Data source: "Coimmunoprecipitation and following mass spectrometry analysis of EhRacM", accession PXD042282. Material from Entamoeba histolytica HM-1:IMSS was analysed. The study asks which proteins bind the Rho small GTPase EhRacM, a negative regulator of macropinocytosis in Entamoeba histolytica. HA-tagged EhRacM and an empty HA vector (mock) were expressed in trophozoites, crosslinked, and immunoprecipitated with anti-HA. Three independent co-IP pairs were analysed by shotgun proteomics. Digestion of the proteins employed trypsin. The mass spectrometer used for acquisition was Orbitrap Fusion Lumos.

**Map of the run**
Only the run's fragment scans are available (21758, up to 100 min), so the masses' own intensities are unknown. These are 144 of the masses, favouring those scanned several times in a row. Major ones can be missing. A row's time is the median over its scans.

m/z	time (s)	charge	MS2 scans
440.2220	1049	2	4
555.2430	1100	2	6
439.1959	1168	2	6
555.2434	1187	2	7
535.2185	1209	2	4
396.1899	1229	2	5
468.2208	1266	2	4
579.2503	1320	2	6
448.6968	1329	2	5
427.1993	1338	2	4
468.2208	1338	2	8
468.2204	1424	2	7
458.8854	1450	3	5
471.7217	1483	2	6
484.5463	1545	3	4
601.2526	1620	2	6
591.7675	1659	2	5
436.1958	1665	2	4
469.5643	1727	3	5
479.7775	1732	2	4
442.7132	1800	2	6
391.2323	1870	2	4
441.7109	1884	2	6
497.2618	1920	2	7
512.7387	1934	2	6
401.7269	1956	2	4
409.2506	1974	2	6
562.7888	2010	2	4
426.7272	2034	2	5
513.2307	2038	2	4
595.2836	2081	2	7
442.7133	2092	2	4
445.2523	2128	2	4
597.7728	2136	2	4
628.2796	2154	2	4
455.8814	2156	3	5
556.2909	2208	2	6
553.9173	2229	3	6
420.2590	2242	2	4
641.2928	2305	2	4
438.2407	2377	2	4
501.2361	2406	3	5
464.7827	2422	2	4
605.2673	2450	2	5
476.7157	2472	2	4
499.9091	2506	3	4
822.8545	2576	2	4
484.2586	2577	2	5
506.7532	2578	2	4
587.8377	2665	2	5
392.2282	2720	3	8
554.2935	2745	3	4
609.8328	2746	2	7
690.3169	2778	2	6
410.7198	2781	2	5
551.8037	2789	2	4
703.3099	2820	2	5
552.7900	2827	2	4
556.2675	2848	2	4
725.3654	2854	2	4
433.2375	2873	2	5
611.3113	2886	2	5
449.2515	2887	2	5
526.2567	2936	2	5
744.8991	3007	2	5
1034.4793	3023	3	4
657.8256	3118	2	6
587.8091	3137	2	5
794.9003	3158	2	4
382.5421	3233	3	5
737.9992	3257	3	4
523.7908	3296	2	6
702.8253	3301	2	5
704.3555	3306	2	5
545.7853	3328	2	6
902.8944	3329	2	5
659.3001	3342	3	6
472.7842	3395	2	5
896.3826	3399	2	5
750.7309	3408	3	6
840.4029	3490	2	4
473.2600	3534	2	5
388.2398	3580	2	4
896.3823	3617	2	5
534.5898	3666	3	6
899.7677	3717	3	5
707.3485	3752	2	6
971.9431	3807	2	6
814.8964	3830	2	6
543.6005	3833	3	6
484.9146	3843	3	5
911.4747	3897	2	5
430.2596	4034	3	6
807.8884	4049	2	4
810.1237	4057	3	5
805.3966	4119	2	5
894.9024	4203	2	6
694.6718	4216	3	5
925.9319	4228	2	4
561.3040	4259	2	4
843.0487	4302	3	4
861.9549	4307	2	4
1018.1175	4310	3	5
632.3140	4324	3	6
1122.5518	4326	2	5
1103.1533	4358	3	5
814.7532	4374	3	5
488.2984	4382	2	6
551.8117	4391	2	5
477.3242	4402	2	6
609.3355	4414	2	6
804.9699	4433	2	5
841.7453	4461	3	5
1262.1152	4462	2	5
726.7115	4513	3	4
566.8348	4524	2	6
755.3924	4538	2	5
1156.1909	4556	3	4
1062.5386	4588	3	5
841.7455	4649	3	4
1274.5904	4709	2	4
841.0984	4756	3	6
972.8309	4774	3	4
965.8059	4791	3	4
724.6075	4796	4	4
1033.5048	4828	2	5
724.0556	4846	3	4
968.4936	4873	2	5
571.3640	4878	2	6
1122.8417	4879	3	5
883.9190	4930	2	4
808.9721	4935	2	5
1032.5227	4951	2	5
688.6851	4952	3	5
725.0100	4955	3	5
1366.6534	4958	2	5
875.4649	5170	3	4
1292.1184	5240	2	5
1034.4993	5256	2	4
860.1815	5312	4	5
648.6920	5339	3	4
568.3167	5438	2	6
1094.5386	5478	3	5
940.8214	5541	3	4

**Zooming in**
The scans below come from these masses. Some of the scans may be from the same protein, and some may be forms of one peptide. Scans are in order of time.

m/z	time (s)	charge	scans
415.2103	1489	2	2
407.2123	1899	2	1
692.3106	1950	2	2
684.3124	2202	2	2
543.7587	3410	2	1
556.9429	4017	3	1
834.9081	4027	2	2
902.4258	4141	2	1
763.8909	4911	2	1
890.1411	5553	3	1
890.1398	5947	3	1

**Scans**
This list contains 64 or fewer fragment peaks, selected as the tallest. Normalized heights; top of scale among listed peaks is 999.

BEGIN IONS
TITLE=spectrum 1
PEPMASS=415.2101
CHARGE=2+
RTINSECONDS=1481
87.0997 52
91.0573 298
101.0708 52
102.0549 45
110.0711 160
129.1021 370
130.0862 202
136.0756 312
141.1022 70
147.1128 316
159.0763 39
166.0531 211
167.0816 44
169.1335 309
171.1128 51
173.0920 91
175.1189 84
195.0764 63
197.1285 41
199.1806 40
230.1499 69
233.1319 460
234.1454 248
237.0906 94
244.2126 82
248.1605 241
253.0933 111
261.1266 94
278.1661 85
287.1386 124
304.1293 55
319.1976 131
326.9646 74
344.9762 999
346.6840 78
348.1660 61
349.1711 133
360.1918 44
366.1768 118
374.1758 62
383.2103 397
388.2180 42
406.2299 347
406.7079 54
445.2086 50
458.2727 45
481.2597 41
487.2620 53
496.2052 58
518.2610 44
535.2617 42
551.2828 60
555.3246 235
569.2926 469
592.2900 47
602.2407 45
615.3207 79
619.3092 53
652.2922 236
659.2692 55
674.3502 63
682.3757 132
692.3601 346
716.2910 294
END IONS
Sequences that fit:
1. M(ox)LYSATK, high
From: Actophorin (ACTO, C4LVG4)
Peak assignments: 569.2926: y(5); 233.1319: a(2); 383.2103: precursor-CH4SO 2+; 129.1021: y(1)-H2O; 406.2299: y(4); 147.1128: y(1); 136.0756: imm(Y); 248.1605: y(2); 130.0862: y(1)-NH3; 682.3757: y(6); 319.1976: y(3); 261.1266: b(2); 230.1499: y(2)-H2O; 551.2828: y(5)-H2O; 619.3092: b(6)-CH4SO; 518.2610: b(5)-CH4SO; 360.1918: b(3)-CH4SO; 388.2180: y(4)-H2O; 197.1285: b(2)-CH4SO

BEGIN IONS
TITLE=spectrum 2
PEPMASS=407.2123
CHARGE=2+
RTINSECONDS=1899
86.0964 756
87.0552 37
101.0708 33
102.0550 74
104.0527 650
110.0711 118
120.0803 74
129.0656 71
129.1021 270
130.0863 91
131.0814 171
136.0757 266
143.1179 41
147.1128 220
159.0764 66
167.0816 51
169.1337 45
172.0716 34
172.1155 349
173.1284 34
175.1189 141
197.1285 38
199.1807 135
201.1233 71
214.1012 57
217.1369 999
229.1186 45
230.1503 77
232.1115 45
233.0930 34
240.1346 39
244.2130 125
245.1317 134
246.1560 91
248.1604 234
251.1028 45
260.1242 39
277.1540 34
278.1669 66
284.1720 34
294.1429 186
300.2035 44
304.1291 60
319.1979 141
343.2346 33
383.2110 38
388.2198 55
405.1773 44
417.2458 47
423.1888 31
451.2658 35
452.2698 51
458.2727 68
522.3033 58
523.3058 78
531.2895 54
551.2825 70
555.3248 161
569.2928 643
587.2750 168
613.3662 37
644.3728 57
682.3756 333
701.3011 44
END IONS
Compared with scan 1, this peptide measures about 16.00 Da lighter. Recurring here: that scan's y(1), y(2), y(3), y(5) and y(6). Shifted by that mass: scan 1's b(2) to 245.1317.
Sequences that fit:
1. MLYSATK, high
From: Actophorin (ACTO, C4LVG4)
Peak assignments: 217.1369: a(2); 86.0964: imm(L/I); 104.0527: imm(M); 569.2928: y(5); 682.3756: y(6); 129.1021: y(1)-H2O; 136.0757: imm(Y); 248.1604: y(2); 147.1128: y(1); 131.0814: int(SA-CO); 319.1979: y(3); 245.1317: b(2); 130.0863: y(1)-NH3; 230.1503: y(2)-H2O; 551.2825: y(5)-H2O; 159.0764: int(SA); 388.2198: y(4)-H2O; 251.1028: int(YS); 260.1242: int(SAT); 233.0930: int(YS-H2O); 277.1540: int(LY); 423.1888: int(YSAT)

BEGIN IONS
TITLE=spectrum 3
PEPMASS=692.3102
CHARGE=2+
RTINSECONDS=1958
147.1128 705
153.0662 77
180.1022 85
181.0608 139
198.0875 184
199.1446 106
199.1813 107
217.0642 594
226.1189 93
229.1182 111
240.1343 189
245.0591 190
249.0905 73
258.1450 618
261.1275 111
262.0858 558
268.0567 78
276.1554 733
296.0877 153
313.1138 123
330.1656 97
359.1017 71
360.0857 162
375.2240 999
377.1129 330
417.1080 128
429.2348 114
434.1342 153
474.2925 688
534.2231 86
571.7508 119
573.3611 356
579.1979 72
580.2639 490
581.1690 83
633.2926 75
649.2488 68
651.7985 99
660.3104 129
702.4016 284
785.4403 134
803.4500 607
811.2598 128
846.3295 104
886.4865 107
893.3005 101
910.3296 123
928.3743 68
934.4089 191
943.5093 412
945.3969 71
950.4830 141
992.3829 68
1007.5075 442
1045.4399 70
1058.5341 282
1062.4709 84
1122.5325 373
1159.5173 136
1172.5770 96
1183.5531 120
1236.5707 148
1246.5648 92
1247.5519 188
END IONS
Sequences that fit:
1. M(ox)NDGM(ox)TEVVVEK, high
From: Actophorin (ACTO, C4LVG4)
Peak assignments: 375.2240: y(3); 276.1554: y(2); 147.1128: y(1); 474.2925: y(4); 258.1450: y(2)-H2O; 803.4500: y(7); 262.0858: b(2); 1007.5075: y(9); 943.5093: y(9)-CH4SO; 1122.5325: y(10); 573.3611: y(5); 377.1129: b(3); 702.4016: y(6); 1058.5341: y(10)-CH4SO; 245.0591: b(2)-NH3; 198.0875: b(2)-CH4SO; 360.0857: b(3)-NH3; 434.1342: b(4); 1236.5707: y(11); 950.4830: y(8); 785.4403: y(7)-H2O; 660.3104: precursor-CH4SO 2+; 811.2598: b(7); 417.1080: b(4)-NH3; 910.3296: b(8); 313.1138: b(3)-CH4SO; 429.2348: int(TEVV); 229.1182: int(EV); 886.4865: y(8)-CH4SO; 199.1446: int(VV); 846.3295: b(8)-CH4SO; 893.3005: b(8)-NH3; 330.1656: int(TEV); 1172.5770: y(11)-CH4SO; 581.1690: b(5); 249.0905: int(M(ox)T); 945.3969: b(9)-CH4SO; 359.1017: b(3)-H2O

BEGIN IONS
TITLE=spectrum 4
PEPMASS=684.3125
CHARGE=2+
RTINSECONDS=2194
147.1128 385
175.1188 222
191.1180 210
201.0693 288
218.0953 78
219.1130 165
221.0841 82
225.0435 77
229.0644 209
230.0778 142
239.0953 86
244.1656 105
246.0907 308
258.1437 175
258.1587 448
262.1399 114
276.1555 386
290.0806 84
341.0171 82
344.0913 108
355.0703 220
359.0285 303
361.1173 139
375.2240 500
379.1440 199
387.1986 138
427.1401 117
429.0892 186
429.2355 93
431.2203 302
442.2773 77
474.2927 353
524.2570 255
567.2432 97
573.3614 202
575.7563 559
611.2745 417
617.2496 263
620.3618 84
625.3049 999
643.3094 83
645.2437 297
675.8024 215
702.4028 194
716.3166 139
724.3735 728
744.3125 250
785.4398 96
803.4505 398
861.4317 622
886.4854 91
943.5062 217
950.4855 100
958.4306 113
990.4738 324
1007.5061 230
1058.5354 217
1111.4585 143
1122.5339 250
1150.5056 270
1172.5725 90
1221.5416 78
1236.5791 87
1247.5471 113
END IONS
Compared with scan 3, this peptide measures about 16.00 Da lighter. Shared peaks include that scan's y(4), y(5), y(6), y(7), y(8), y(9), y(10) and y(11). Shifted by that mass: scan 3's b(2) to 246.0907, b(3) to 361.1173.
Sequences that fit:
1. MNDGM(ox)TEVVVEK, high
From: Actophorin (ACTO, C4LVG4)
Peak assignments: 375.2240: y(3); 803.4505: y(7); 276.1555: y(2); 147.1128: y(1); 474.2927: y(4); 990.4738: y(9)-NH3; 246.0907: b(2); 1122.5339: y(10); 1007.5061: y(9); 1058.5354: y(10)-CH4SO; 943.5062: y(9)-CH4SO; 675.8024: precursor-NH3 2+; 229.0644: b(2)-NH3; 573.3614: y(5); 702.4028: y(6); 258.1437: y(2)-H2O; 361.1173: b(3); 344.0913: b(3)-NH3; 950.4855: y(8); 785.4398: y(7)-H2O; 429.2355: int(TEVV); 886.4854: y(8)-CH4SO; 1172.5725: y(11)-CH4SO; 1236.5791: y(11); 218.0953: a(2)

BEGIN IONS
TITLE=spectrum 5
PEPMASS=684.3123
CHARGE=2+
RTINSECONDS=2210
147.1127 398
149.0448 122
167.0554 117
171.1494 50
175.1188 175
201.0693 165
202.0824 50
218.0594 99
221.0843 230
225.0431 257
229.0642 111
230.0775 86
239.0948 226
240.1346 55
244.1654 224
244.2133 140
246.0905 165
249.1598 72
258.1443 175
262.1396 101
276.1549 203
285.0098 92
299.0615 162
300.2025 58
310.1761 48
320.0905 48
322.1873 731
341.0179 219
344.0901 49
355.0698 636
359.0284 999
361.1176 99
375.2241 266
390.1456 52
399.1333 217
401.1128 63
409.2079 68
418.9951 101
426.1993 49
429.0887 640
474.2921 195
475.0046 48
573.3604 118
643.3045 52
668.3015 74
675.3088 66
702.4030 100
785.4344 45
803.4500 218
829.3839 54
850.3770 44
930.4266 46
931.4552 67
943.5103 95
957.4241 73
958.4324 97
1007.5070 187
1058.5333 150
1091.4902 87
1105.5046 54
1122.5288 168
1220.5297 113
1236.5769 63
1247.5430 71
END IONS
The same precursor as scan 4 and at about the same time. The peaks in common include that scan's y(3), y(4), y(5), y(6), y(7), y(9), y(10) and y(11).
Sequences that fit:
1. MNDGM(ox)TEVVVEK, high
From: Actophorin (ACTO, C4LVG4)
Peak assignments: 147.1127: y(1); 375.2241: y(3); 803.4500: y(7); 276.1549: y(2); 474.2921: y(4); 1007.5070: y(9); 258.1443: y(2)-H2O; 1122.5288: y(10); 246.0905: b(2); 1058.5333: y(10)-CH4SO; 573.3604: y(5); 229.0642: b(2)-NH3; 702.4030: y(6); 361.1176: b(3); 943.5103: y(9)-CH4SO; 675.3088: precursor-H2O 2+; 1236.5769: y(11); 401.1128: b(4)-NH3; 1105.5046: y(10)-NH3; 344.0901: b(3)-NH3; 320.0905: int(DGM(ox)); 785.4344: y(7)-H2O

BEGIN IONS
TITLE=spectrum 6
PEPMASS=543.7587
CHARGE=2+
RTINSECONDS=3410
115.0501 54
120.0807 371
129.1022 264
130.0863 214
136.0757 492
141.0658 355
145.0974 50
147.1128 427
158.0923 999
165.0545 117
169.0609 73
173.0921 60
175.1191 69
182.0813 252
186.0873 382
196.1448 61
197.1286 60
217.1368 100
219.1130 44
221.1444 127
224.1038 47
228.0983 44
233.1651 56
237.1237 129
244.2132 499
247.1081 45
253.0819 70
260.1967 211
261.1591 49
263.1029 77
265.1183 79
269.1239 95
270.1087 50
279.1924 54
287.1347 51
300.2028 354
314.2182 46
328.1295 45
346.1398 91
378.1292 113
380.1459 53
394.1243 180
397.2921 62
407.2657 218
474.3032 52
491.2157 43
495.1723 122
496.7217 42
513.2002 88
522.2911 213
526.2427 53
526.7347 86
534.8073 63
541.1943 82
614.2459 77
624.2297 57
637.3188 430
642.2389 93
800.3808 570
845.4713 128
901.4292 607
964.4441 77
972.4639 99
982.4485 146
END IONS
Sequences that fit:
1. NATYDDFLK, high
From: Actophorin (ACTO, C4LVG4)
Peak assignments: 158.0923: a(2); 901.4292: y(7); 800.3808: y(6); 136.0757: imm(Y); 637.3188: y(5); 147.1128: y(1); 186.0873: b(2); 120.0807: imm(F); 129.1022: y(1)-H2O; 407.2657: y(3); 130.0863: y(1)-NH3; 522.2911: y(4); 260.1967: y(2); 394.1243: int(YDD); 237.1237: int(TY-CO); 495.1723: int(TYDD); 378.1292: int(DDF); 972.4639: y(8); 269.1239: b(3)-H2O; 541.1943: int(YDDF); 265.1183: int(TY); 263.1029: int(DF); 169.0609: b(2)-NH3; 173.0921: int(AT); 233.1651: int(FL-CO); 380.1459: int(TYD); 287.1347: b(3); 270.1087: b(3)-NH3; 145.0974: int(AT-CO); 261.1591: int(FL); 247.1081: int(TY-H2O); 491.2157: int(DDFL)

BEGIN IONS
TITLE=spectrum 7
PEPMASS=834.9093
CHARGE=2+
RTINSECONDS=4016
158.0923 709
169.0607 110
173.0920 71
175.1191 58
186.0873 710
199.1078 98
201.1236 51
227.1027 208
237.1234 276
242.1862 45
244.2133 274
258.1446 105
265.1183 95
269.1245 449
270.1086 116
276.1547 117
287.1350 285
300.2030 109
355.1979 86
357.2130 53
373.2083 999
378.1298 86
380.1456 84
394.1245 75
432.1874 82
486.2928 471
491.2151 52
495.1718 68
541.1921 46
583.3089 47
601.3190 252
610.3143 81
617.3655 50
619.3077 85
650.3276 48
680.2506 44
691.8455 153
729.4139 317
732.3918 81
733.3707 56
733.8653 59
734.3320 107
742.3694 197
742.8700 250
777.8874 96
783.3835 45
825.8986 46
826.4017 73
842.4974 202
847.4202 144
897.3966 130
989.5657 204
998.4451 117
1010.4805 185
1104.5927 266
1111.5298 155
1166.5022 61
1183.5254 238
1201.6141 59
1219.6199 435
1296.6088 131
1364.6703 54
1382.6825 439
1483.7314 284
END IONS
Compared with scan 6, the neutral mass is about 582.30 Da heavier. The peaks in common include scan 6's b(2) and b(3). Moved by the same mass: scan 6's y(1) to 729.4139 (y(6) here), y(2) to 842.4974 (y(7) here), y(3) to 989.5657 (y(8) here), y(4) to 1104.5927 (y(9) here), y(5) to 1219.6199 (y(10) here).
Sequences that fit:
1. NATYDDFLKDLPEK, high
From: Actophorin (ACTO, C4LVG4)
Peak assignments: 373.2083: y(3); 186.0873: b(2); 158.0923: a(2); 486.2928: y(4); 269.1245: b(3)-H2O; 1382.6825: y(11); 1219.6199: y(10); 729.4139: y(6); 287.1350: b(3); 1483.7314: y(12); 237.1234: int(TY-CO); 1104.5927: y(9); 601.3190: y(5); 742.8700: y(12) 2+ M+1; 1183.5254: b(10); 227.1027: int(PE); 989.5657: y(8); 842.4974: y(7); 742.3694: y(12) 2+; 691.8455: y(11) 2+; 1296.6088: b(11); 276.1547: y(2); 270.1086: b(3)-NH3; 169.0607: b(2)-NH3; 258.1446: y(2)-H2O; 199.1078: int(PE-CO); 777.8874: y(13) 2+; 265.1183: int(TY); 355.1979: y(3)-H2O; 378.1298: int(DDF); 380.1456: int(TYD); 432.1874: b(4)-H2O; 610.3143: y(10) 2+; 394.1245: int(YDD); 826.4017: precursor-NH3 2+; 173.0920: int(AT); 495.1718: int(TYDD); 1166.5022: b(10)-NH3; 1201.6141: y(10)-H2O; 733.3707: y(12)-H2O 2+; 1364.6703: y(11)-H2O; 357.2130: int(LKD); 491.2151: int(DDFL); 583.3089: y(5)-H2O; 825.8986: precursor-H2O 2+; 541.1921: int(YDDF); 242.1862: int(LK); 680.2506: b(6)

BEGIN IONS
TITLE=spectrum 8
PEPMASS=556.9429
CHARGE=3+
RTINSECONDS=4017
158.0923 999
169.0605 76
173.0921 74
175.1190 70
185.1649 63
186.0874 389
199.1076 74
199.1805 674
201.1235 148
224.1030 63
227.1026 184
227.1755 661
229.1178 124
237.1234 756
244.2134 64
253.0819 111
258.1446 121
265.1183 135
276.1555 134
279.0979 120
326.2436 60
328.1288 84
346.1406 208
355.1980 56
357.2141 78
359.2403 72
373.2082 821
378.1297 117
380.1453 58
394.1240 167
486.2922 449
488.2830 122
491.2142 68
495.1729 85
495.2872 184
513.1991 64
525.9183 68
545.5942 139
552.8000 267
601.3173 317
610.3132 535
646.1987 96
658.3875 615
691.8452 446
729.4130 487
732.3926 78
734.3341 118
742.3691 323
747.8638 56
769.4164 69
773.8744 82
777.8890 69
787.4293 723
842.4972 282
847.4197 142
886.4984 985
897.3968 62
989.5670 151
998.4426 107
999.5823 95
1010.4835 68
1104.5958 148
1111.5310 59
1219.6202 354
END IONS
Same neutral mass as scan 7, in a different charge state and at about the same time. The peaks in common include scan 7's y(7), y(8), y(9), y(10), y(10) 2+, y(11) 2+, y(12) 2+ and y(13) 2+.
Sequences that fit:
1. NATYDDFLKDLPEK, high
From: Actophorin (ACTO, C4LVG4)
Peak assignments: 158.0923: a(2); 373.2082: y(3); 237.1234: int(TY-CO); 610.3132: y(10) 2+; 729.4130: y(6); 486.2922: y(4); 691.8452: y(11) 2+; 186.0874: b(2); 1219.6202: y(10); 742.3691: y(12) 2+; 601.3173: y(5); 842.4972: y(7); 552.8000: y(9) 2+; 227.1026: int(PE); 495.2872: y(8) 2+; 394.1240: int(YDD); 989.5670: y(8); 201.1235: int(DL-CO); 1104.5958: y(9); 265.1183: int(TY); 276.1555: y(2); 229.1178: int(DL); 258.1446: y(2)-H2O; 279.0979: int(YD); 378.1297: int(DDF); 495.1729: int(TYDD); 357.2141: int(LKD); 169.0605: b(2)-NH3; 199.1076: int(PE-CO); 173.0921: int(AT); 777.8890: y(13) 2+; 491.2142: int(DDFL); 380.1453: int(TYD); 355.1980: y(3)-H2O
Another precursor seems to contribute: LLVEGIELAR [z=2] - 175.1190: y(1); 227.1755: b(2); 326.2436: b(3); 359.2403: y(3); 488.2830: y(4); 658.3875: y(6); 787.4293: y(7); 886.4984: y(8); 999.5823: y(9)

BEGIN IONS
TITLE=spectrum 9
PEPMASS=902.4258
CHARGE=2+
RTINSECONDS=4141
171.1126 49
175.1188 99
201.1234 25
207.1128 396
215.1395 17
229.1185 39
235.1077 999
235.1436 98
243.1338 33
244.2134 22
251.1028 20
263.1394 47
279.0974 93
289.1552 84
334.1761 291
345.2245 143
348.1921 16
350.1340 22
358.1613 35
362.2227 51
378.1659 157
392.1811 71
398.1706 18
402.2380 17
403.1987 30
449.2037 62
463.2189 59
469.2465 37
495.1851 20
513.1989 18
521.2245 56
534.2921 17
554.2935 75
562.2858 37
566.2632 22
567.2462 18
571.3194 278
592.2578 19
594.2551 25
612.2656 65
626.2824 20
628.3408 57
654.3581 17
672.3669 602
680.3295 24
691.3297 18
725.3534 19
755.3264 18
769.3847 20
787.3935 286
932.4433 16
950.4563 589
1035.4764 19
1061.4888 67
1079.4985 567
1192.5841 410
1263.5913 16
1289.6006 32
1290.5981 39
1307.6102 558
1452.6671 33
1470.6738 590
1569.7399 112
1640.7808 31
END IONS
Sequences that fit:
1. YAVYDLEYDTPEGLR, high
From: Actophorin (ACTO, C4LVG4)
Peak assignments: 235.1077: b(2); 672.3669: y(6); 1470.6738: y(12); 950.4563: y(8); 1079.4985: y(9); 1307.6102: y(11); 1192.5841: y(10); 207.1128: a(2); 334.1761: b(3); 787.3935: y(7); 571.3194: y(5); 378.1659: int(VYD); 345.2245: y(3); 1569.7399: y(13); 175.1188: y(1); 235.1436: int(VY-CO); 279.0974: int(YD); 554.2935: y(5)-NH3; 392.1811: int(YDL); 1061.4888: y(9)-H2O; 612.2656: b(5); 449.2037: int(AVYD); 521.2245: int(YDLE); 171.1126: int(AV); 263.1394: int(VY); 1290.5981: y(11)-H2O M+1; 229.1185: int(DL); 358.1613: int(DLE); 243.1338: int(LE); 1452.6671: y(12)-H2O; 1289.6006: y(11)-H2O; 1640.7808: y(14); 201.1234: int(DL-CO); 594.2551: b(5)-H2O; 769.3847: y(7)-H2O; 251.1028: int(YD-CO); 725.3534: b(6); 215.1395: int(LE-CO); 654.3581: y(6)-H2O; 932.4433: y(8)-H2O

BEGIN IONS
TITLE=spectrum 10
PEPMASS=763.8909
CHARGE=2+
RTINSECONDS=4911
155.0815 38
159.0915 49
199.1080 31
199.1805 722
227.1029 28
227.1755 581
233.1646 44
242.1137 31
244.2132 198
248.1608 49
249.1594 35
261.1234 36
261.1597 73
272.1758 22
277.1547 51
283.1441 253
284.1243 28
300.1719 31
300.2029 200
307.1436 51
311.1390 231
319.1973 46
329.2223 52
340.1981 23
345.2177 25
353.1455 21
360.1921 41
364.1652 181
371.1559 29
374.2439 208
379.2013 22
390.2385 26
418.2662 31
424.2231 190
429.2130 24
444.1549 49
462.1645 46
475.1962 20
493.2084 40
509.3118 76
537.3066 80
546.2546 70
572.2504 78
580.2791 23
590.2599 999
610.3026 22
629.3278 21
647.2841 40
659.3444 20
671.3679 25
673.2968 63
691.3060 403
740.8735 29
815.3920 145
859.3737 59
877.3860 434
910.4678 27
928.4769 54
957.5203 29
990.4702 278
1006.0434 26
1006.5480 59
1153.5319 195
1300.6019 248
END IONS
Sequences that fit:
1. IIFYLWTPEGC(cam)K, high
From: Actophorin (ACTO, C4LVG4)
Peak assignments: 590.2599: y(5); 199.1805: a(2); 227.1755: b(2); 877.3860: y(7); 691.3060: y(6); 990.4702: y(8); 283.1441: int(FY-CO); 1300.6019: y(10); 311.1390: int(FY); 374.2439: b(3); 1153.5319: y(9); 424.2231: int(IFY); 364.1652: y(3); 537.3066: b(4); 572.2504: y(5)-H2O; 509.3118: a(4); 261.1597: int(IF); 673.2968: y(6)-H2O; 859.3737: y(7)-H2O; 307.1436: y(2); 277.1547: int(YL); 159.0915: imm(W); 444.1549: int(PEGC(cam)); 233.1646: int(IF-CO); 493.2084: y(4); 249.1594: int(YL-CO); 199.1080: int(TP); 300.1719: int(LW); 284.1243: int(PEG); 227.1029: int(PE); 610.3026: int(FYLW); 272.1758: int(LW-CO); 475.1962: y(4)-H2O

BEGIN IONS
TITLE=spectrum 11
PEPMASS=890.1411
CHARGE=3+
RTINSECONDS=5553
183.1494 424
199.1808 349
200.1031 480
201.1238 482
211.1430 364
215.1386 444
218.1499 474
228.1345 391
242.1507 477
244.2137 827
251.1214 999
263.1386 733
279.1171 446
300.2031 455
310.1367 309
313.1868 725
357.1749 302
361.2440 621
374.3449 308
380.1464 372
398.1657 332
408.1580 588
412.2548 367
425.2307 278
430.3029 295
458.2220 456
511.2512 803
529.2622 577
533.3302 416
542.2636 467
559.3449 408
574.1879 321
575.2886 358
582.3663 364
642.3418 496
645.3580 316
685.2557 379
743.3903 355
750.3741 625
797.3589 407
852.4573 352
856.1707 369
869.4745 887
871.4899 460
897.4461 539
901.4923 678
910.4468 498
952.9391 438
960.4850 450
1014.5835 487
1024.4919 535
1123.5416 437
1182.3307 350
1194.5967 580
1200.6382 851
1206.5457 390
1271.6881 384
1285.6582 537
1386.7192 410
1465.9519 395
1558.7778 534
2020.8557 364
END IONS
Sequences that fit:
1. QALVGLSAEIQATDAGELNLDEVIAK, high
From: Actophorin (ACTO, C4LVG4)
Peak assignments: 869.4745: b(9); 1200.6382: y(11); 313.1868: b(3); 901.4923: y(8); 1558.7778: y(15); 1014.5835: y(9); 201.1238: y(2)-NH3; 200.1031: b(2); 218.1499: y(2); 1386.7192: y(13); 559.3449: y(5); 1271.6881: y(12); 412.2548: b(4); 582.3663: b(6); 357.1749: int(ELN); 430.3029: y(4)

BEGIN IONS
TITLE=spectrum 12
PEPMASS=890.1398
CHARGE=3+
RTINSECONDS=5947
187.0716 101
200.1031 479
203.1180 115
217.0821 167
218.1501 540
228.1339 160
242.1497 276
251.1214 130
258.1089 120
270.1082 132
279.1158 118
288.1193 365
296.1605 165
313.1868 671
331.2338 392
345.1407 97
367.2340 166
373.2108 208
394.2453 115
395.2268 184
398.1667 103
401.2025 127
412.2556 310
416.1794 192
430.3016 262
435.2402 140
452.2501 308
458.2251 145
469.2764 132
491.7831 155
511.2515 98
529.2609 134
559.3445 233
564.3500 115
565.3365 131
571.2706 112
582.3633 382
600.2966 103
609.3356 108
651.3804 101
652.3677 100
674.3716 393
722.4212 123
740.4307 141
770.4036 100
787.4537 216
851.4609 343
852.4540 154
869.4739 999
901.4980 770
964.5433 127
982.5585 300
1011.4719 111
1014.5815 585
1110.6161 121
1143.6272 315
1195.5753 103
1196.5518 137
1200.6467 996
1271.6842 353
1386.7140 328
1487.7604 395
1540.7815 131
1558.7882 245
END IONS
Same precursor as scan 11, but 7 min later. Shared peaks include scan 11's y(4), y(5), y(8), y(9), y(11), y(12), y(13) and y(15).
Sequences that fit:
1. QALVGLSAEIQATDAGELNLDEVIAK, high
From: Actophorin (ACTO, C4LVG4)
Peak assignments: 869.4739: b(9); 1200.6467: y(11); 901.4980: y(8); 313.1868: b(3); 1014.5815: y(9); 218.1501: y(2); 200.1031: b(2); 1487.7604: y(14); 674.3716: y(6); 331.2338: y(3); 582.3633: b(6); 288.1193: int(SAE); 1271.6842: y(12); 851.4609: b(9)-H2O; 1386.7140: y(13); 1143.6272: y(10); 412.2556: b(4); 452.2501: b(5)-NH3; 982.5585: b(10); 242.1497: int(IQ); 430.3016: y(4); 1558.7882: y(15); 559.3445: y(5); 787.4537: y(7); 416.1794: int(QATD); 395.2268: b(4)-NH3; 217.0821: int(TD); 296.1605: b(3)-NH3; 228.1339: int(LN); 852.4540: b(9)-NH3; 740.4307: b(8); 270.1082: int(SAE-H2O); 469.2764: b(5); 1540.7815: y(15)-H2O; 565.3365: b(6)-NH3; 964.5433: b(10)-H2O; 401.2025: int(LSAE); 722.4212: b(8)-H2O; 1110.6161: b(11); 258.1089: int(AGE); 394.2453: b(4)-H2O; 564.3500: b(6)-H2O; 187.0716: int(DA); 651.3804: b(7)-H2O; 652.3677: b(7)-NH3; 345.1407: int(TDAG)

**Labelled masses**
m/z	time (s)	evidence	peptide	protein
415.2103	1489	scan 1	M(ox)LYSATK	ACTO
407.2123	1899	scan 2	MLYSATK	ACTO
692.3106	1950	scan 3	M(ox)NDGM(ox)TEVVVEK	ACTO
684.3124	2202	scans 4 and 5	MNDGM(ox)TEVVVEK	ACTO
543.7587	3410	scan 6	NATYDDFLK	ACTO
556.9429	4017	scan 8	NATYDDFLKDLPEK	ACTO
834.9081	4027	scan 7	NATYDDFLKDLPEK	ACTO
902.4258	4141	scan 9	YAVYDLEYDTPEGLR	ACTO
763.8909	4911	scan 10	IIFYLWTPEGC(cam)K	ACTO
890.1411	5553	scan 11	QALVGLSAEIQATDAGELNLDEVIAK	ACTO
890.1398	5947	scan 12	QALVGLSAEIQATDAGELNLDEVIAK	ACTO

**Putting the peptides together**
- Scans 1, 2, 3, 4, 5, 6, 7, 8, 9, 10, 11 and 12: 7 peptides of Actophorin (ACTO, C4LVG4). These scans cover residues 30-41, 46-59, 63-77, 80-91, 96-102 and 107-132 of its 138 residues.